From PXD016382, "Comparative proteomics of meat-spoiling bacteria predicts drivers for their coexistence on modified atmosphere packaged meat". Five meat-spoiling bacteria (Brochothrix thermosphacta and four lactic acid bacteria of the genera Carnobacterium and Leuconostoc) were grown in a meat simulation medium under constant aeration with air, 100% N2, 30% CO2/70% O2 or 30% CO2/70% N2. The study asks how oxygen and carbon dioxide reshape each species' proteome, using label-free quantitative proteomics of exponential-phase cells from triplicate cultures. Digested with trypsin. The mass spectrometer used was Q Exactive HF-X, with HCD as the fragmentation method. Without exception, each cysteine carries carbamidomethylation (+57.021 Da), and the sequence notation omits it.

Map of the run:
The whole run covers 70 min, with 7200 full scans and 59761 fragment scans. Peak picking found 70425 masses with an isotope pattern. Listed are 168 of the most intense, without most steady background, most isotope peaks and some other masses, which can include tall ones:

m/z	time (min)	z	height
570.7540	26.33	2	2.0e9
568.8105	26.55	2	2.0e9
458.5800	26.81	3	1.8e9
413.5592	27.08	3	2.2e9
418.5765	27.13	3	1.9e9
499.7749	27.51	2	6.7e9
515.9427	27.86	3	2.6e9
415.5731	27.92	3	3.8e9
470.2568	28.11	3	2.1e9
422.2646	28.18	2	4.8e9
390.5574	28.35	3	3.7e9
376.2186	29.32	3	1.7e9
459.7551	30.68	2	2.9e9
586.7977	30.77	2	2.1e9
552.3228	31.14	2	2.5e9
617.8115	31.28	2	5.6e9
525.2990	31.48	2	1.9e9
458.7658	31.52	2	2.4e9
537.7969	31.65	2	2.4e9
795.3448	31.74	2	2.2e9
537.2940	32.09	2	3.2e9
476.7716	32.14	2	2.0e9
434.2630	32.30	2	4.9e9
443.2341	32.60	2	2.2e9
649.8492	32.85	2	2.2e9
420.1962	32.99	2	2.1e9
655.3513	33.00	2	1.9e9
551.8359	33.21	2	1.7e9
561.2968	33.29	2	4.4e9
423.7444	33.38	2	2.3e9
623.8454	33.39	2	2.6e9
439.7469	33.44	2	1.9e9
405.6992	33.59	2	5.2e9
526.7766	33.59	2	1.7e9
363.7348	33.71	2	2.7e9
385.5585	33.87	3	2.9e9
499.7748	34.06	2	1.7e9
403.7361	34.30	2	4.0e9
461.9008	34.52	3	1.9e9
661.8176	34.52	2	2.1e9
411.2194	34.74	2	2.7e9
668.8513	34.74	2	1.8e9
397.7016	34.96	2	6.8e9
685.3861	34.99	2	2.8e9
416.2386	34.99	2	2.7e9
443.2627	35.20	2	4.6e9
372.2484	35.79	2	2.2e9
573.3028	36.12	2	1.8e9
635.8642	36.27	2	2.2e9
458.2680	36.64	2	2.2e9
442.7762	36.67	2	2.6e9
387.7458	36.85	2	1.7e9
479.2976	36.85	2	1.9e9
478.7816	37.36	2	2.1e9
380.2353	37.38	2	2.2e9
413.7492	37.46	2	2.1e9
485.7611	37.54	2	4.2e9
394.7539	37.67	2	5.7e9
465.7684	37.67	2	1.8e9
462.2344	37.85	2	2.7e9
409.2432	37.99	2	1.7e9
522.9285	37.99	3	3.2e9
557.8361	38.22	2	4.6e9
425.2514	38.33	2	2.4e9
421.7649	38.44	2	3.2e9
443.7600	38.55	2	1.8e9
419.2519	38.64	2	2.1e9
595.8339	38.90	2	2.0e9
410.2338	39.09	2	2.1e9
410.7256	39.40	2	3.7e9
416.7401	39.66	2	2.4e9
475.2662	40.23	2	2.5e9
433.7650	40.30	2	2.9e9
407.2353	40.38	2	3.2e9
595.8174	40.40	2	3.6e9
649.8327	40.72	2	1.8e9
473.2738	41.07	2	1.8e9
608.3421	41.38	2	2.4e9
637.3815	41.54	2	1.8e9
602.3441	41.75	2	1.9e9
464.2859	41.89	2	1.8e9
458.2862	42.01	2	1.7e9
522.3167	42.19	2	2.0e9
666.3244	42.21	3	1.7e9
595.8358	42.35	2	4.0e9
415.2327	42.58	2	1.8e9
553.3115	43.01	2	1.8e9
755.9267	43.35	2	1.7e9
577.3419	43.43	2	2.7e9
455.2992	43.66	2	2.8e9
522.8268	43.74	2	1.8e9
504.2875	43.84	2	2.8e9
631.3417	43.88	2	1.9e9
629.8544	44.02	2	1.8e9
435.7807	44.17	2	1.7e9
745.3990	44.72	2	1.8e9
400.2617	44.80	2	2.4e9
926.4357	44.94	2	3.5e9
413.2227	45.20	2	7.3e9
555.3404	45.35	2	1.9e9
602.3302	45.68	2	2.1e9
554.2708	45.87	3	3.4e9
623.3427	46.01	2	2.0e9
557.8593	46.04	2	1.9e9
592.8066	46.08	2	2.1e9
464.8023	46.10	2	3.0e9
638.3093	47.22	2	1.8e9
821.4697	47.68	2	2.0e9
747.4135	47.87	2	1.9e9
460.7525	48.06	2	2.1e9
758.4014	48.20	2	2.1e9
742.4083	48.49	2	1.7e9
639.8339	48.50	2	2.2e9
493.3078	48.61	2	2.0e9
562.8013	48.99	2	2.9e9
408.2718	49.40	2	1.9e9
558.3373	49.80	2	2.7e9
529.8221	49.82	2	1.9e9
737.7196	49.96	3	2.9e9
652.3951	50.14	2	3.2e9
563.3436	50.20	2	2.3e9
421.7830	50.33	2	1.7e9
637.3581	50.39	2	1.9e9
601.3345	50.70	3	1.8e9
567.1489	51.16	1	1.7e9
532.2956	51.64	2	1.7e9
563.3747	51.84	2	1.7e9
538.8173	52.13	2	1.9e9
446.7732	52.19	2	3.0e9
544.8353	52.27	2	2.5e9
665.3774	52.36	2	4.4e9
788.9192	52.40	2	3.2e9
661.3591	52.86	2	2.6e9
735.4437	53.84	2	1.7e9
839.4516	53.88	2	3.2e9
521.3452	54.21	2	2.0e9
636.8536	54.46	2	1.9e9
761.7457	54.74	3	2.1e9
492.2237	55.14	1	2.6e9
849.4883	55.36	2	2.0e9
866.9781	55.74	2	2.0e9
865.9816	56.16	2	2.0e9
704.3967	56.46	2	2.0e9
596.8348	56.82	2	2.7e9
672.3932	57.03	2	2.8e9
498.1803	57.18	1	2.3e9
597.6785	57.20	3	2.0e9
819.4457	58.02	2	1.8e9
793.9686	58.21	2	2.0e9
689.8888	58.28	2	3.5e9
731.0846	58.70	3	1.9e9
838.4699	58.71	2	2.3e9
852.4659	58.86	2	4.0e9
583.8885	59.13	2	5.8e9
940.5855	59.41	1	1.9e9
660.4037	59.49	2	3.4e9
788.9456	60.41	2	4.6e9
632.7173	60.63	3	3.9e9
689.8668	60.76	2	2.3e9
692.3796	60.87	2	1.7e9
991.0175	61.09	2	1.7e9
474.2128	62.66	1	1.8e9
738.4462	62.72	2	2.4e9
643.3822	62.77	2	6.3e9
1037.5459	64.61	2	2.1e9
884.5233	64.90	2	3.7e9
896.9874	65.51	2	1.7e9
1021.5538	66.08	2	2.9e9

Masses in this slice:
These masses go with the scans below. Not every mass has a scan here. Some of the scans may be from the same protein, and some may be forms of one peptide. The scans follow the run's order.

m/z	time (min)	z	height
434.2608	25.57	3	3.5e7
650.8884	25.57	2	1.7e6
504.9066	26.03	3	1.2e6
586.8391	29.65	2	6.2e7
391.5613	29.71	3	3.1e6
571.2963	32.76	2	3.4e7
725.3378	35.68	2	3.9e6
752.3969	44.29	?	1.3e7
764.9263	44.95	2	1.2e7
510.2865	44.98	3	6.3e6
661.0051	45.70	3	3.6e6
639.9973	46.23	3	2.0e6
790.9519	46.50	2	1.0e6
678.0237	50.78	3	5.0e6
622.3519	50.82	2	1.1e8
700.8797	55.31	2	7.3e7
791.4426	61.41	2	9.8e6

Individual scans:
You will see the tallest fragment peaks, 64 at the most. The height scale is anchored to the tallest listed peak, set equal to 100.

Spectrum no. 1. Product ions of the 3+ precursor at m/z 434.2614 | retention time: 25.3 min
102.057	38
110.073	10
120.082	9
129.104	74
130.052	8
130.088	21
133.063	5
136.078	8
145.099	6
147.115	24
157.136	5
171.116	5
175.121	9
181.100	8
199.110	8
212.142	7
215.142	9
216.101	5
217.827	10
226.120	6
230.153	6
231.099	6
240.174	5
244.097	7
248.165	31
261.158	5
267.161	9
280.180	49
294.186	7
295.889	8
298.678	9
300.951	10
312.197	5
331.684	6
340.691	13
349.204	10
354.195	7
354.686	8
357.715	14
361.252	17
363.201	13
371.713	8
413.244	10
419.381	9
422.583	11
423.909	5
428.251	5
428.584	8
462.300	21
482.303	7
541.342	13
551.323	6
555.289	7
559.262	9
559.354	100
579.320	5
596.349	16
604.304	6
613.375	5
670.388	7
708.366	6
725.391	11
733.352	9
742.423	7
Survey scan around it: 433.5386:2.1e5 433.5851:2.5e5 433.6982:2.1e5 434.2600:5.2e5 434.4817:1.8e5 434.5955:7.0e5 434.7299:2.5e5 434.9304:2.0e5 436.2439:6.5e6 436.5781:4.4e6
Suggested sequence: KKLENEPTLTK, 0.99
Protein: Uncharacterized protein (CNY62_12390, A0A1D2LUR8)
Assignments:
- 559.354: y5
- 129.104: b2++
- 280.180: y5++
- 102.057: immonium E
- 248.165: y2
- 147.115: y1
- 130.088: y1-NH3
- 462.300: y4
- 361.252: y3
- 596.349: b5-NH3
- 541.342: y5-H2O
- 363.201: b6-NH3++
- 725.391: b6-NH3
- 413.244: int(PTLT)
- 215.142: int(TL)
- 298.678: b5-NH3++
- 371.713: b6++
- 428.584: parent-NH3+++
- 181.100: int(PT-H2O)
- 199.110: int(PT)
- 244.097: int(EN)
- 294.186: int(PTL-H2O)
- 670.388: y6-H2O
- 482.303: b4-NH3
- 742.423: b6
- 230.153: y2-H2O
- 171.116: int(PT-CO)
- 312.197: int(PTL)
- 216.101: int(EN-CO)
- 240.174: b2-NH3
- 613.375: b5

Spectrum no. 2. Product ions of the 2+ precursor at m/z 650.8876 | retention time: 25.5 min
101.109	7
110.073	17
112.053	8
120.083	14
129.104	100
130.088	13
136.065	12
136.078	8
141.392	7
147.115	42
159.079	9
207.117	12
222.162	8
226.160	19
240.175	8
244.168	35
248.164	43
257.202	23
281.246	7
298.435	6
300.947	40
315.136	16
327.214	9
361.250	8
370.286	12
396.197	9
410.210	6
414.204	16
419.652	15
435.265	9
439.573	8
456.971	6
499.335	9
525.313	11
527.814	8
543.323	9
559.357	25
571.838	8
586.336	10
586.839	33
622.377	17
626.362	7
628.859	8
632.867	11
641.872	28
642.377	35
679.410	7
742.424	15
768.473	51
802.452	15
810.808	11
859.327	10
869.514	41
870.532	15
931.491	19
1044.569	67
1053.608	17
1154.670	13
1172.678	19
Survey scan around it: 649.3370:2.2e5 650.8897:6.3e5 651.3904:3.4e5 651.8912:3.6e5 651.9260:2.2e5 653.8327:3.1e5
Same neutral mass as scan 1, in a different charge state and at about the same time. Recurring here: that scan's b6, y1, y2, y3 and y5.
Suggested sequence: KKLENEPTLTK, 0.99
Protein: Uncharacterized protein (CNY62_12390, A0A1D2LUR8)
Assignments:
- 129.104: y1-H2O
- 1044.569: y9
- 248.164: y2
- 147.115: y1
- 642.377: parent-NH3++
- 586.839: y10++
- 641.872: parent-H2O++
- 559.357: y5
- 257.202: b2
- 931.491: y8
- 1172.678: y10
- 1053.608: b9
- 742.424: b6
- 802.452: y7
- 1154.670: b10
- 130.088: y1-NH3
- 370.286: b3
- 499.335: b4
- 240.175: b2-NH3
- 361.250: y3
- 101.109: a1

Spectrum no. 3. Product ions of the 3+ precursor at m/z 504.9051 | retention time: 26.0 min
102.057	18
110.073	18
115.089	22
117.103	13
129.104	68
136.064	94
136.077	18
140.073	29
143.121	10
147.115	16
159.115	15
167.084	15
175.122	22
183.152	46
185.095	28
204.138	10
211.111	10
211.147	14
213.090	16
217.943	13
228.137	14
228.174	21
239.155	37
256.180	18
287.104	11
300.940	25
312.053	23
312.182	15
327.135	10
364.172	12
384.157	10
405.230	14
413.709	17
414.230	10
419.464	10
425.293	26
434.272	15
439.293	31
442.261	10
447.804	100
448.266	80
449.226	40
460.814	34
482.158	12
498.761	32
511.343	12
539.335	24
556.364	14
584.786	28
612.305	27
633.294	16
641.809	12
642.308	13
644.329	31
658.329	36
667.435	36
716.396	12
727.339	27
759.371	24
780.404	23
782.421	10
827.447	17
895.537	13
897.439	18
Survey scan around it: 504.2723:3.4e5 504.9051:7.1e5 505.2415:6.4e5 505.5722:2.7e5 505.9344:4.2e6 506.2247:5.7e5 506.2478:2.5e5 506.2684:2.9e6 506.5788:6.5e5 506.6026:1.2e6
Suggested sequence: ETNGDVAVDHYHR, 0.99
Protein: Aryl-phospho-beta-d-glucosidase (bglC, A0A1D2LN51)
Assignments:
- 449.226: y7++
- 498.761: y8++
- 584.786: y10++
- 727.339: y5
- 612.305: y4
- 175.122: y1
- 110.073: immonium H
- 897.439: y7
- 102.057: a1
- 136.077: immonium Y
- 413.709: y6++
- 213.090: b2-H2O
- 633.294: y11-NH3++
- 312.182: y2
- 642.308: y11++ isotope
- 364.172: y5++
- 641.809: y11++
- 287.104: int(NGD)
- 384.157: b4-H2O
- 327.135: b3-H2O

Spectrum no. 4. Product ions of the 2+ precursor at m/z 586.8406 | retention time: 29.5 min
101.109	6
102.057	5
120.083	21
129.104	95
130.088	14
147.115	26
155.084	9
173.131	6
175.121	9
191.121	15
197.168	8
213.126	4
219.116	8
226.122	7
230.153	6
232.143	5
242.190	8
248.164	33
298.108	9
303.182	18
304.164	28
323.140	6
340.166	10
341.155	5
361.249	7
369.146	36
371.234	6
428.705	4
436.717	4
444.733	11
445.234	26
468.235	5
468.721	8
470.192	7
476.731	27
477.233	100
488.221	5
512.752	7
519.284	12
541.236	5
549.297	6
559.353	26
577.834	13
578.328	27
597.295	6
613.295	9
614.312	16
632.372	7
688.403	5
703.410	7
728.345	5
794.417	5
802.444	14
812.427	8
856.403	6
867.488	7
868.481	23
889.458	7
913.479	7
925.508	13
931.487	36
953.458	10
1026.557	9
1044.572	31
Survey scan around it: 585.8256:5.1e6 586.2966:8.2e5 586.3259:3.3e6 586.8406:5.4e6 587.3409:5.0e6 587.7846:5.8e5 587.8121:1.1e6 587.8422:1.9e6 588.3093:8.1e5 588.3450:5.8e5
Compared with scan 2, this peptide measures about 128.09 Da lighter. Shared peaks include that scan's y1, y2, y3, y5, y7, y8 and y9. Shifted by that mass: scan 2's b3 to 242.190 (b2 here), b4 to 371.234 (b3 here), b9 to 925.508 (b8 here), b10 to 1026.557 (b9 here).
Suggested sequence: KLENEPTLTK, 0.99
Protein: Uncharacterized protein (CNY62_12390, A0A1D2LUR8)
Assignments:
- 129.104: y1-H2O
- 931.487: y8
- 248.164: y2
- 1044.572: y9
- 578.328: parent-NH3++
- 147.115: y1
- 559.353: y5
- 802.444: y7
- 130.088: y1-NH3
- 925.508: b8
- 577.834: parent-H2O++
- 1026.557: b9
- 812.427: b7
- 242.190: b2
- 470.192: int(ENEP)
- 361.249: y3
- 913.479: y8-H2O
- 101.109: a1
- 230.153: y2-H2O
- 371.234: b3
- 597.295: b5-NH3
- 794.417: b7-H2O
- 102.057: immonium E
- 688.403: y6

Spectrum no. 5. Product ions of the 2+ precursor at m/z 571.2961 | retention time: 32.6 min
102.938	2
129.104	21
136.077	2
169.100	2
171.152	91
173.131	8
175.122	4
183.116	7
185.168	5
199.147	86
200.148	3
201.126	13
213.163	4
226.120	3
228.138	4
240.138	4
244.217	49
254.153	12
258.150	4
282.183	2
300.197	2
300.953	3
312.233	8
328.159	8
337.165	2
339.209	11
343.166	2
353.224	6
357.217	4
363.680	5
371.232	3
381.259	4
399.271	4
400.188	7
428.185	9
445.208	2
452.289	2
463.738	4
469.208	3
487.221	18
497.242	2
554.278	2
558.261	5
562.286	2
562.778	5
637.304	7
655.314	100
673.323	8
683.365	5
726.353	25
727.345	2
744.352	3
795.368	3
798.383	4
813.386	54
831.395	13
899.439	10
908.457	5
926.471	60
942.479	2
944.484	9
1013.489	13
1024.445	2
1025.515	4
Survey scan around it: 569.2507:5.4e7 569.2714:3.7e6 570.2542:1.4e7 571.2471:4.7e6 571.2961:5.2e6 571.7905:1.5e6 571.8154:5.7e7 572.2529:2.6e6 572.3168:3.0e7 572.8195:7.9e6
Suggested sequence: not identified

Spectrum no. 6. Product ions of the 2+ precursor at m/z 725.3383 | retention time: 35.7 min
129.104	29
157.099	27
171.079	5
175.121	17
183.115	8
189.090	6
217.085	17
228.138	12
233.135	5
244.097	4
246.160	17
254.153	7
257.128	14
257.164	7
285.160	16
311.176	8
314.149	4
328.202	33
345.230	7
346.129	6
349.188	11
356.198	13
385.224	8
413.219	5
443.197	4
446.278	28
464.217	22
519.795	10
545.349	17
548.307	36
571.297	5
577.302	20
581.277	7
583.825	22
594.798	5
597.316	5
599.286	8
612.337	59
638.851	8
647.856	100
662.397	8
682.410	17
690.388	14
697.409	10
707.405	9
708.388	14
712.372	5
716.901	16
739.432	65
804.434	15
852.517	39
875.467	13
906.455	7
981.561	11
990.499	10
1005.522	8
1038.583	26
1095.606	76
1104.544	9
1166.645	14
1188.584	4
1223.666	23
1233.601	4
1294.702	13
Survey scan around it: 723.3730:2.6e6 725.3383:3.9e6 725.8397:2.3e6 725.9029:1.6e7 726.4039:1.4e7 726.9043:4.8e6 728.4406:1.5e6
Suggested sequence: TDENDANLIDSSR, 0.90
Protein: Uncharacterized protein (BTBSAS_40113, A0A2X0R4P9)
Assignments:
- 464.217: y4
- 577.302: y5
- 217.085: b2
- 175.121: y1
- 804.434: y7
- 690.388: y6
- 875.467: y8
- 349.188: y3
- 990.499: y9
- 1104.544: y10
- 346.129: b3
- 189.090: a2

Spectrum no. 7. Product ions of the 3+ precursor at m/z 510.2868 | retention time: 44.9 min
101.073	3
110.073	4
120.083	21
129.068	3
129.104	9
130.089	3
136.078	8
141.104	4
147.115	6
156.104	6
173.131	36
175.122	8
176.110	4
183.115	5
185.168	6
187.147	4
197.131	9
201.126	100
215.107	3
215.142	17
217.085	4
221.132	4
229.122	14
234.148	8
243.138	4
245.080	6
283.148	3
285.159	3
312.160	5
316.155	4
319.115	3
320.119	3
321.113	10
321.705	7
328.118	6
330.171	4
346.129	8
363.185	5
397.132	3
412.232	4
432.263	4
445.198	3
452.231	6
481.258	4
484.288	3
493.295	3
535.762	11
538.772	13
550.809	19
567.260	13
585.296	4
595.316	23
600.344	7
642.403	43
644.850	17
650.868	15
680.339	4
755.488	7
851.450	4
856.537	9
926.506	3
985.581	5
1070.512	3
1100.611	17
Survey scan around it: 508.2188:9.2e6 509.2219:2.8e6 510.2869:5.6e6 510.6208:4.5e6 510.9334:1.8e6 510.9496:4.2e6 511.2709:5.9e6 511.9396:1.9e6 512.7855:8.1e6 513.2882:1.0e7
Suggested sequence: DITVDETLPIKER, 0.99
Protein: Uncharacterized protein (CNY62_12390, A0A1D2LUR8)
Assignments:
- 201.126: a2
- 642.403: y5
- 550.809: y9++
- 1100.611: y9
- 215.142: int(IT)
- 650.868: y11++
- 229.122: b2
- 197.131: int(IT-H2O)
- 856.537: y7
- 175.122: y1
- 346.129: int(DET)
- 755.488: y6
- 321.705: y5++
- 600.344: y10++
- 245.080: int(DE)
- 328.118: int(DET-H2O)
- 312.160: b3-H2O
- 985.581: y8
- 187.147: int(IT-CO)
- 316.155: int(TVD)
- 432.263: y3
- 217.085: int(DE-CO)
- 330.171: b3
- 493.295: y8++
- 445.198: int(TVDE)
- 484.288: y8-H2O++
- 215.107: int(VD)

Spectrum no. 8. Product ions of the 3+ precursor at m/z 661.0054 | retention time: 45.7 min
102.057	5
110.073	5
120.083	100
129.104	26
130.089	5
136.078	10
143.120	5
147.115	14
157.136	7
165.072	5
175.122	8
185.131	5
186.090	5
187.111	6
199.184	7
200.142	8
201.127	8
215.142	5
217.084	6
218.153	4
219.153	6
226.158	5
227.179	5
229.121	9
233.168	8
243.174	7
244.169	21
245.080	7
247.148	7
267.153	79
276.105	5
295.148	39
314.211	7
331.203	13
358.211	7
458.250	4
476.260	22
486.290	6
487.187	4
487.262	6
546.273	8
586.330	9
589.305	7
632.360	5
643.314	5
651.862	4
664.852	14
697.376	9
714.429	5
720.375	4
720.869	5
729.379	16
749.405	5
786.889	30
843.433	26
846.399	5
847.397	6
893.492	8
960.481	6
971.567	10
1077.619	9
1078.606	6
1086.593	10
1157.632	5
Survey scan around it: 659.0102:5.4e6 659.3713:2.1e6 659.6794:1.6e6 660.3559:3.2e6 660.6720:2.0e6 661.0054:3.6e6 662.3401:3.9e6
Suggested sequence: FFIDEGNADGSLKVENPK selected as M+1, 0.99
Protein: TetR/AcrR family transcriptional regulator (CNY62_08620, A0A1D2LXV7)
Assignments:
- 120.083: immonium F
- 267.153: a2
- 295.148: b2
- 786.889: y15++
- 843.433: y16++
- 129.104: y1-H2O
- 244.169: y2
- 729.379: y14++
- 147.115: y1
- 664.852: y13++
- 1086.593: y10
- 971.567: y9
- 586.330: y5
- 229.121: int(ID)
- 201.127: int(SL)
- 358.211: y3
- 245.080: int(DE)
- 486.290: y9++
- 487.262: y4
- 217.084: int(DE-CO)
- 130.089: y1-NH3
- 714.429: y6
- 1157.632: y11
- 226.158: y2-H2O
- 102.057: immonium E
- 186.090: int(NA)
- 720.375: y14-H2O++

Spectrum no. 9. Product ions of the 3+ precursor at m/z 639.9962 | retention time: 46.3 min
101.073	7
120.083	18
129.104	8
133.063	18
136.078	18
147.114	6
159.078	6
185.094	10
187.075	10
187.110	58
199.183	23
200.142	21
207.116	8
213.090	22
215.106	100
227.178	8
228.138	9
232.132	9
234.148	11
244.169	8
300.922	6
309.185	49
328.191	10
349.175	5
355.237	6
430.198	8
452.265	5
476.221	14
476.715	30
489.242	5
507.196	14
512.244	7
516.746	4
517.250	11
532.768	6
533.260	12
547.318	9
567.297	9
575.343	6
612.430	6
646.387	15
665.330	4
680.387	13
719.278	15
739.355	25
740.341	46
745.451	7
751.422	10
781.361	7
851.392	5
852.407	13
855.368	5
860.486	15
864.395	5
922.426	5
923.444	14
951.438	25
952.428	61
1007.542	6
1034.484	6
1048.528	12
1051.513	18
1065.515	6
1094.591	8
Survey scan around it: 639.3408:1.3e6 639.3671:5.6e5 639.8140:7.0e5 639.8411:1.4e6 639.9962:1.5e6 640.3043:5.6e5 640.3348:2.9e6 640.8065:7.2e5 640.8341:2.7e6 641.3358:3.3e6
Suggested sequence: IGPSFAYGPNYAIDAHPK, 0.80 / something else, 0.20
Protein: Aryl-phospho-beta-d-glucosidase (bglC, A0A1D2LN51), if the peptide is right
Assignments:
- 136.078: immonium Y
- 120.083: immonium F
- 680.387: y6
- 751.422: y7
- 567.297: y5
- 129.104: y1-H2O
- 244.169: y2
- 147.114: y1
- 452.265: y4
Probable second peptide in the scan: GESFDVVAETVK (2+), giving b2 187.075, y5 547.318, y6 646.387, y7 745.451, y8 860.486, y10 1094.591

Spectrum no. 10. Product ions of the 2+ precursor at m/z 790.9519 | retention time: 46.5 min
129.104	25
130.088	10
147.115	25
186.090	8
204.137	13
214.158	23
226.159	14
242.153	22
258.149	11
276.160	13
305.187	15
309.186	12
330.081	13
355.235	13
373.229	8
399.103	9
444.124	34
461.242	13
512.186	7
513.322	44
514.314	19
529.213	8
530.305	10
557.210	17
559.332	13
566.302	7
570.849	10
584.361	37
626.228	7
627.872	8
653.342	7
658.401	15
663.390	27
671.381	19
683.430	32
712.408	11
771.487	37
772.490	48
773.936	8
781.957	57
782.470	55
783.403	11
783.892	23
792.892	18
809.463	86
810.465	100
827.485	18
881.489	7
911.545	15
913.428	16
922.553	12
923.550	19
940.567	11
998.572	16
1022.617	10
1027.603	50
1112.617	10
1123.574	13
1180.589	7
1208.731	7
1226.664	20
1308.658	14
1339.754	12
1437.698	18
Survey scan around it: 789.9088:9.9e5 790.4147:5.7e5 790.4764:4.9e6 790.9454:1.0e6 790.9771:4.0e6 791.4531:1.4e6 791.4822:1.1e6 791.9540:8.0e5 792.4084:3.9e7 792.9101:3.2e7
Suggested sequence: QLLNNSEVVAPQIR, 0.99
Protein: TetR/AcrR family transcriptional regulator (CNY62_08620, A0A1D2LXV7)
Assignments:
- 513.322: y4
- 584.361: y5
- 683.430: y6
- 214.158: a2
- 242.153: b2
- 1226.664: y11
- 998.572: y9
- 911.545: y8
- 355.235: b3
- 1339.754: y12
- 1112.617: y10
- 653.342: b6-NH3
- 566.302: b5-NH3
Probable second peptide in the scan: KPFSVVIPPPNVTGK (2+), giving y1 147.115, y2 204.137, b2 226.159, y3 305.187, b3 373.229, b5 559.332, b6 658.401, y7 712.408, b7 771.487, y8 809.463, y9 922.553

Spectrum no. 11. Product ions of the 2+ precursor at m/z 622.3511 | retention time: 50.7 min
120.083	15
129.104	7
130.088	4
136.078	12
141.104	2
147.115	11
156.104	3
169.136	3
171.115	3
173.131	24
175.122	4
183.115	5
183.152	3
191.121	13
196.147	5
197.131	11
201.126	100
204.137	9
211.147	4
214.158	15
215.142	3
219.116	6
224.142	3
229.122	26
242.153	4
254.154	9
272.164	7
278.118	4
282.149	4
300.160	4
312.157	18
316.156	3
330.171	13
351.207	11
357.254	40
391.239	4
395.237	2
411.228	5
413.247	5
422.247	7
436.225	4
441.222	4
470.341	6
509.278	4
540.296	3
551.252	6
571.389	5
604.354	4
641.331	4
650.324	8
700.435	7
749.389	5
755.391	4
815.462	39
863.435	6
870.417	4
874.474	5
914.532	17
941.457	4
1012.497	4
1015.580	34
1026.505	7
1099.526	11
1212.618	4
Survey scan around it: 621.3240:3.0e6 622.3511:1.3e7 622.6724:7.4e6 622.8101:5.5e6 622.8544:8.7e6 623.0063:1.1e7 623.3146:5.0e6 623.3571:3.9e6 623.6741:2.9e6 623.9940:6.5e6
Against scan 7, the neutral mass is about 285.15 Da lighter. Shared peaks include scan 7's b2 and b3. Moved by the same mass: scan 7's y3 to 147.115 (y1 here), y5 to 357.254 (y3 here), y6 to 470.341 (y4 here), y7 to 571.389 (y5 here), y8 to 700.435 (y6 here).
Suggested sequence: DITVDETLPIK, 0.99
Protein: Uncharacterized protein (CNY62_12390, A0A1D2LUR8)
Assignments:
- 201.126: a2
- 357.254: y3
- 815.462: y7
- 1015.580: y9
- 229.122: b2
- 312.157: b3-H2O
- 914.532: y8
- 330.171: b3
- 147.115: y1
- 197.131: int(IT-H2O)
- 700.435: y6
- 129.104: y1-H2O
- 470.341: y4
- 571.389: y5
- 411.228: b4-H2O
- 130.088: y1-NH3
- 211.147: int(LP)
- 183.152: int(LP-CO)
- 215.142: int(IT)
- 316.156: int(TVD)
Probable second peptide in the scan: QLPTTLISAADNTVEHR (3+), giving y1 175.122, b2 242.153, y4 540.296, y6 755.391, y7 870.417, y8 941.457, y9 1012.497, y10 1099.526, y11 1212.618

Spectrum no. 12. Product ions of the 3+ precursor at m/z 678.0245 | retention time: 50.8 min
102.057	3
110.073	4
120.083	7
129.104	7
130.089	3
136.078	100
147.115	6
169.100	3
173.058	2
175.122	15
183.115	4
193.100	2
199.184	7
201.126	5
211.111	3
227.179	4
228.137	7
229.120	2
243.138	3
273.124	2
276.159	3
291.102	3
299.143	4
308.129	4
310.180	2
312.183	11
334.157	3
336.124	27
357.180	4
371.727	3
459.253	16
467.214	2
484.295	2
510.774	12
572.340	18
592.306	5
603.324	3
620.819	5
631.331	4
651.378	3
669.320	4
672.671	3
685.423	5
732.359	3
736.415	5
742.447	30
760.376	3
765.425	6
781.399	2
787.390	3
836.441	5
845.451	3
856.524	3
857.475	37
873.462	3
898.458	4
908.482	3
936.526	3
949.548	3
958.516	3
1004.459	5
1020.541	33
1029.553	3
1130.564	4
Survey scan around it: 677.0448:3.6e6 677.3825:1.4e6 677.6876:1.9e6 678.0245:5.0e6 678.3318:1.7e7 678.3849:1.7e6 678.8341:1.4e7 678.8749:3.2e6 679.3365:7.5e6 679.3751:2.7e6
Suggested sequence: LNELM[+15.9949]NSAIAFHDAVIEK selected as M+1, 0.90
Protein: Mini-ribonuclease 3 (mrnC, A0A1D2JV83)
Assignments:
- 129.104: y1-H2O
- 228.137: b2
- 120.083: immonium F
- 147.115: y1
- 357.180: b3
- 110.073: immonium H
- 1029.553: y9
- 211.111: b2-NH3
- 130.089: y1-NH3
- 102.057: immonium E
- 958.516: y8
- 276.159: y2
- 781.399: y14++

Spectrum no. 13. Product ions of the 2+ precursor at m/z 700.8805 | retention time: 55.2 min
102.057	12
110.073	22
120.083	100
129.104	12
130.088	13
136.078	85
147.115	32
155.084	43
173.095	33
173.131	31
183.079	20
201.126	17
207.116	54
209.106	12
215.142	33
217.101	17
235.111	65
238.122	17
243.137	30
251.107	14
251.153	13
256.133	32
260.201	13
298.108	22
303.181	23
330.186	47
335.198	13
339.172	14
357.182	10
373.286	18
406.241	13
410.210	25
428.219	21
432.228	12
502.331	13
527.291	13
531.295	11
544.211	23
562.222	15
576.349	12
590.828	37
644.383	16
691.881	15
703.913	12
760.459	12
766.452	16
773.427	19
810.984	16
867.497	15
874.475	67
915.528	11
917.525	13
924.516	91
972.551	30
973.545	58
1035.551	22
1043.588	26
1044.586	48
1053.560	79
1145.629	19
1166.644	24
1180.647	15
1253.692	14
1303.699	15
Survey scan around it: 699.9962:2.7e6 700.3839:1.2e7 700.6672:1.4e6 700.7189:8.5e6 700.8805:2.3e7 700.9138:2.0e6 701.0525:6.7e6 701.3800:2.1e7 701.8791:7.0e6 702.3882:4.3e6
Suggested sequence: FSIEGTTYELIK, 0.99
Protein: Uncharacterized protein (CNY62_12390, A0A1D2LUR8)
Assignments:
- 120.083: immonium F
- 924.516: y8
- 136.078: immonium Y
- 1053.560: y9
- 235.111: b2
- 207.116: a2
- 330.186: b3-H2O
- 215.142: int(IE-CO)
- 147.115: y1
- 173.131: int(SI-CO)
- 243.137: int(IE)
- 1166.644: y10
- 1035.551: y9-H2O
- 373.286: y3
- 217.101: b2-H2O
- 201.126: int(SI)
- 766.452: y6
- 867.497: y7
- 130.088: y1-NH3
- 502.331: y4
- 260.201: y2
- 102.057: immonium E
- 129.104: y1-H2O
Probable second peptide in the scan: EADYTLLLHAGPEIAVASTK (3+), giving y3 335.198, y9 915.528, y10 972.551, y11 1043.588, y12 1180.647

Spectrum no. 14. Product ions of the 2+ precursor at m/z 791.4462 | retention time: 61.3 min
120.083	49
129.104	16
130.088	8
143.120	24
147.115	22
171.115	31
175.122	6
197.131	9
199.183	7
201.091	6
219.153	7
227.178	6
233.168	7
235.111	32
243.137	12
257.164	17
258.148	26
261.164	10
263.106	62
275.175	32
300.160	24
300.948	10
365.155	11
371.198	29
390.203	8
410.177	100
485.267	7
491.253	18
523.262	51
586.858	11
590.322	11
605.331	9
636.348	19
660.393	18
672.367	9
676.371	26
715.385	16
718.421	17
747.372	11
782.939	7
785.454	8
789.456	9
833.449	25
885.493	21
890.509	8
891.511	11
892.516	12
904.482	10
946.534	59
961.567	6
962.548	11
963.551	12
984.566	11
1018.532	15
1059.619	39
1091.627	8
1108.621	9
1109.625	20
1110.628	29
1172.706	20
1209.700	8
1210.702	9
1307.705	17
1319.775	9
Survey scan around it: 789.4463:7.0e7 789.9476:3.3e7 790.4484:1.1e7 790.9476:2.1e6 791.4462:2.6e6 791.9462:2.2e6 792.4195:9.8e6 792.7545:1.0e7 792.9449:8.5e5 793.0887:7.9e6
Suggested sequence: DFFLILDKVTDQK, 0.90
Protein: Uncharacterized protein (CNY62_12390, A0A1D2LUR8)
Assignments:
- 410.177: b3
- 263.106: b2
- 946.534: y8
- 523.262: b4
- 120.083: immonium F
- 1059.619: y9
- 275.175: y2
- 235.111: a2
- 258.148: y2-NH3
- 833.449: y7
- 147.115: y1
- 1172.706: y10
- 636.348: b5
- 491.253: y4
- 660.393: y11++
- 718.421: y6
- 257.164: y2-H2O
- 1307.705: b11
- 129.104: y1-H2O
- 586.858: y10++
- 590.322: y5
- 261.164: int(FL)
- 1319.775: y11
- 130.088: y1-NH3
- 390.203: y3
- 1091.627: b9
- 199.183: int(LI-CO)
- 233.168: int(FL-CO)
- 227.178: int(LI)
Probable second peptide in the scan: GKDFDLAPTIGELNDIATESLR (3+), giving y1 175.122, y5 605.331, y6 676.371, b7 747.372, y7 789.456, y8 904.482, y9 1018.532

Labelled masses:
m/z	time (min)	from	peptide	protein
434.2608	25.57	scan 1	KKLENEPTLTK	Uncharacterized protein (A0A1D2LUR8)
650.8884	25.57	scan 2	KKLENEPTLTK	Uncharacterized protein (A0A1D2LUR8)
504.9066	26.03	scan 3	ETNGDVAVDHYHR	bglC
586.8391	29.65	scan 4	KLENEPTLTK	Uncharacterized protein (A0A1D2LUR8)
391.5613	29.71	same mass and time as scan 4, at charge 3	KLENEPTLTK	Uncharacterized protein (A0A1D2LUR8)
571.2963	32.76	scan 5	unassigned	-
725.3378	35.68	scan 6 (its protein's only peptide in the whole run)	TDENDANLIDSSR	Uncharacterized protein (A0A2X0R4P9) (rests on one peptide)
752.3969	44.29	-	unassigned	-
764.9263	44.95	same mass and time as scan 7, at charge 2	DITVDETLPIKER	Uncharacterized protein (A0A1D2LUR8)
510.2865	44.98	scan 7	DITVDETLPIKER	Uncharacterized protein (A0A1D2LUR8)
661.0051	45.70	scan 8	FFIDEGNADGSLKVENPK selected as M+1	TetR/AcrR family transcriptional regulator (A0A1D2LXV7)
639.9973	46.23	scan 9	IGPSFAYGPNYAIDAHPK (uncertain)	bglC, if the peptide is right
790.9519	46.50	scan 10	QLLNNSEVVAPQIR	TetR/AcrR family transcriptional regulator (A0A1D2LXV7)
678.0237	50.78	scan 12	LNELM[+15.9949]NSAIAFHDAVIEK selected as M+1	mrnC
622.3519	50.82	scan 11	DITVDETLPIK	Uncharacterized protein (A0A1D2LUR8)
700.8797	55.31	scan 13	FSIEGTTYELIK	Uncharacterized protein (A0A1D2LUR8)
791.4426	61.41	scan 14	DFFLILDKVTDQK	Uncharacterized protein (A0A1D2LUR8)

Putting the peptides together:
- Scans 1, 2, 4, 7, 11, 13 and 14: 6 peptides of Uncharacterized protein (CNY62_12390, A0A1D2LUR8). These scans cover residues 23-34, 137-149, 235-247 and 257-267 of its 275 residues.
- Scans 8 and 10: 2 peptides of TetR/AcrR family transcriptional regulator (CNY62_08620, A0A1D2LXV7). These scans cover residues 120-151 of its 213 residues.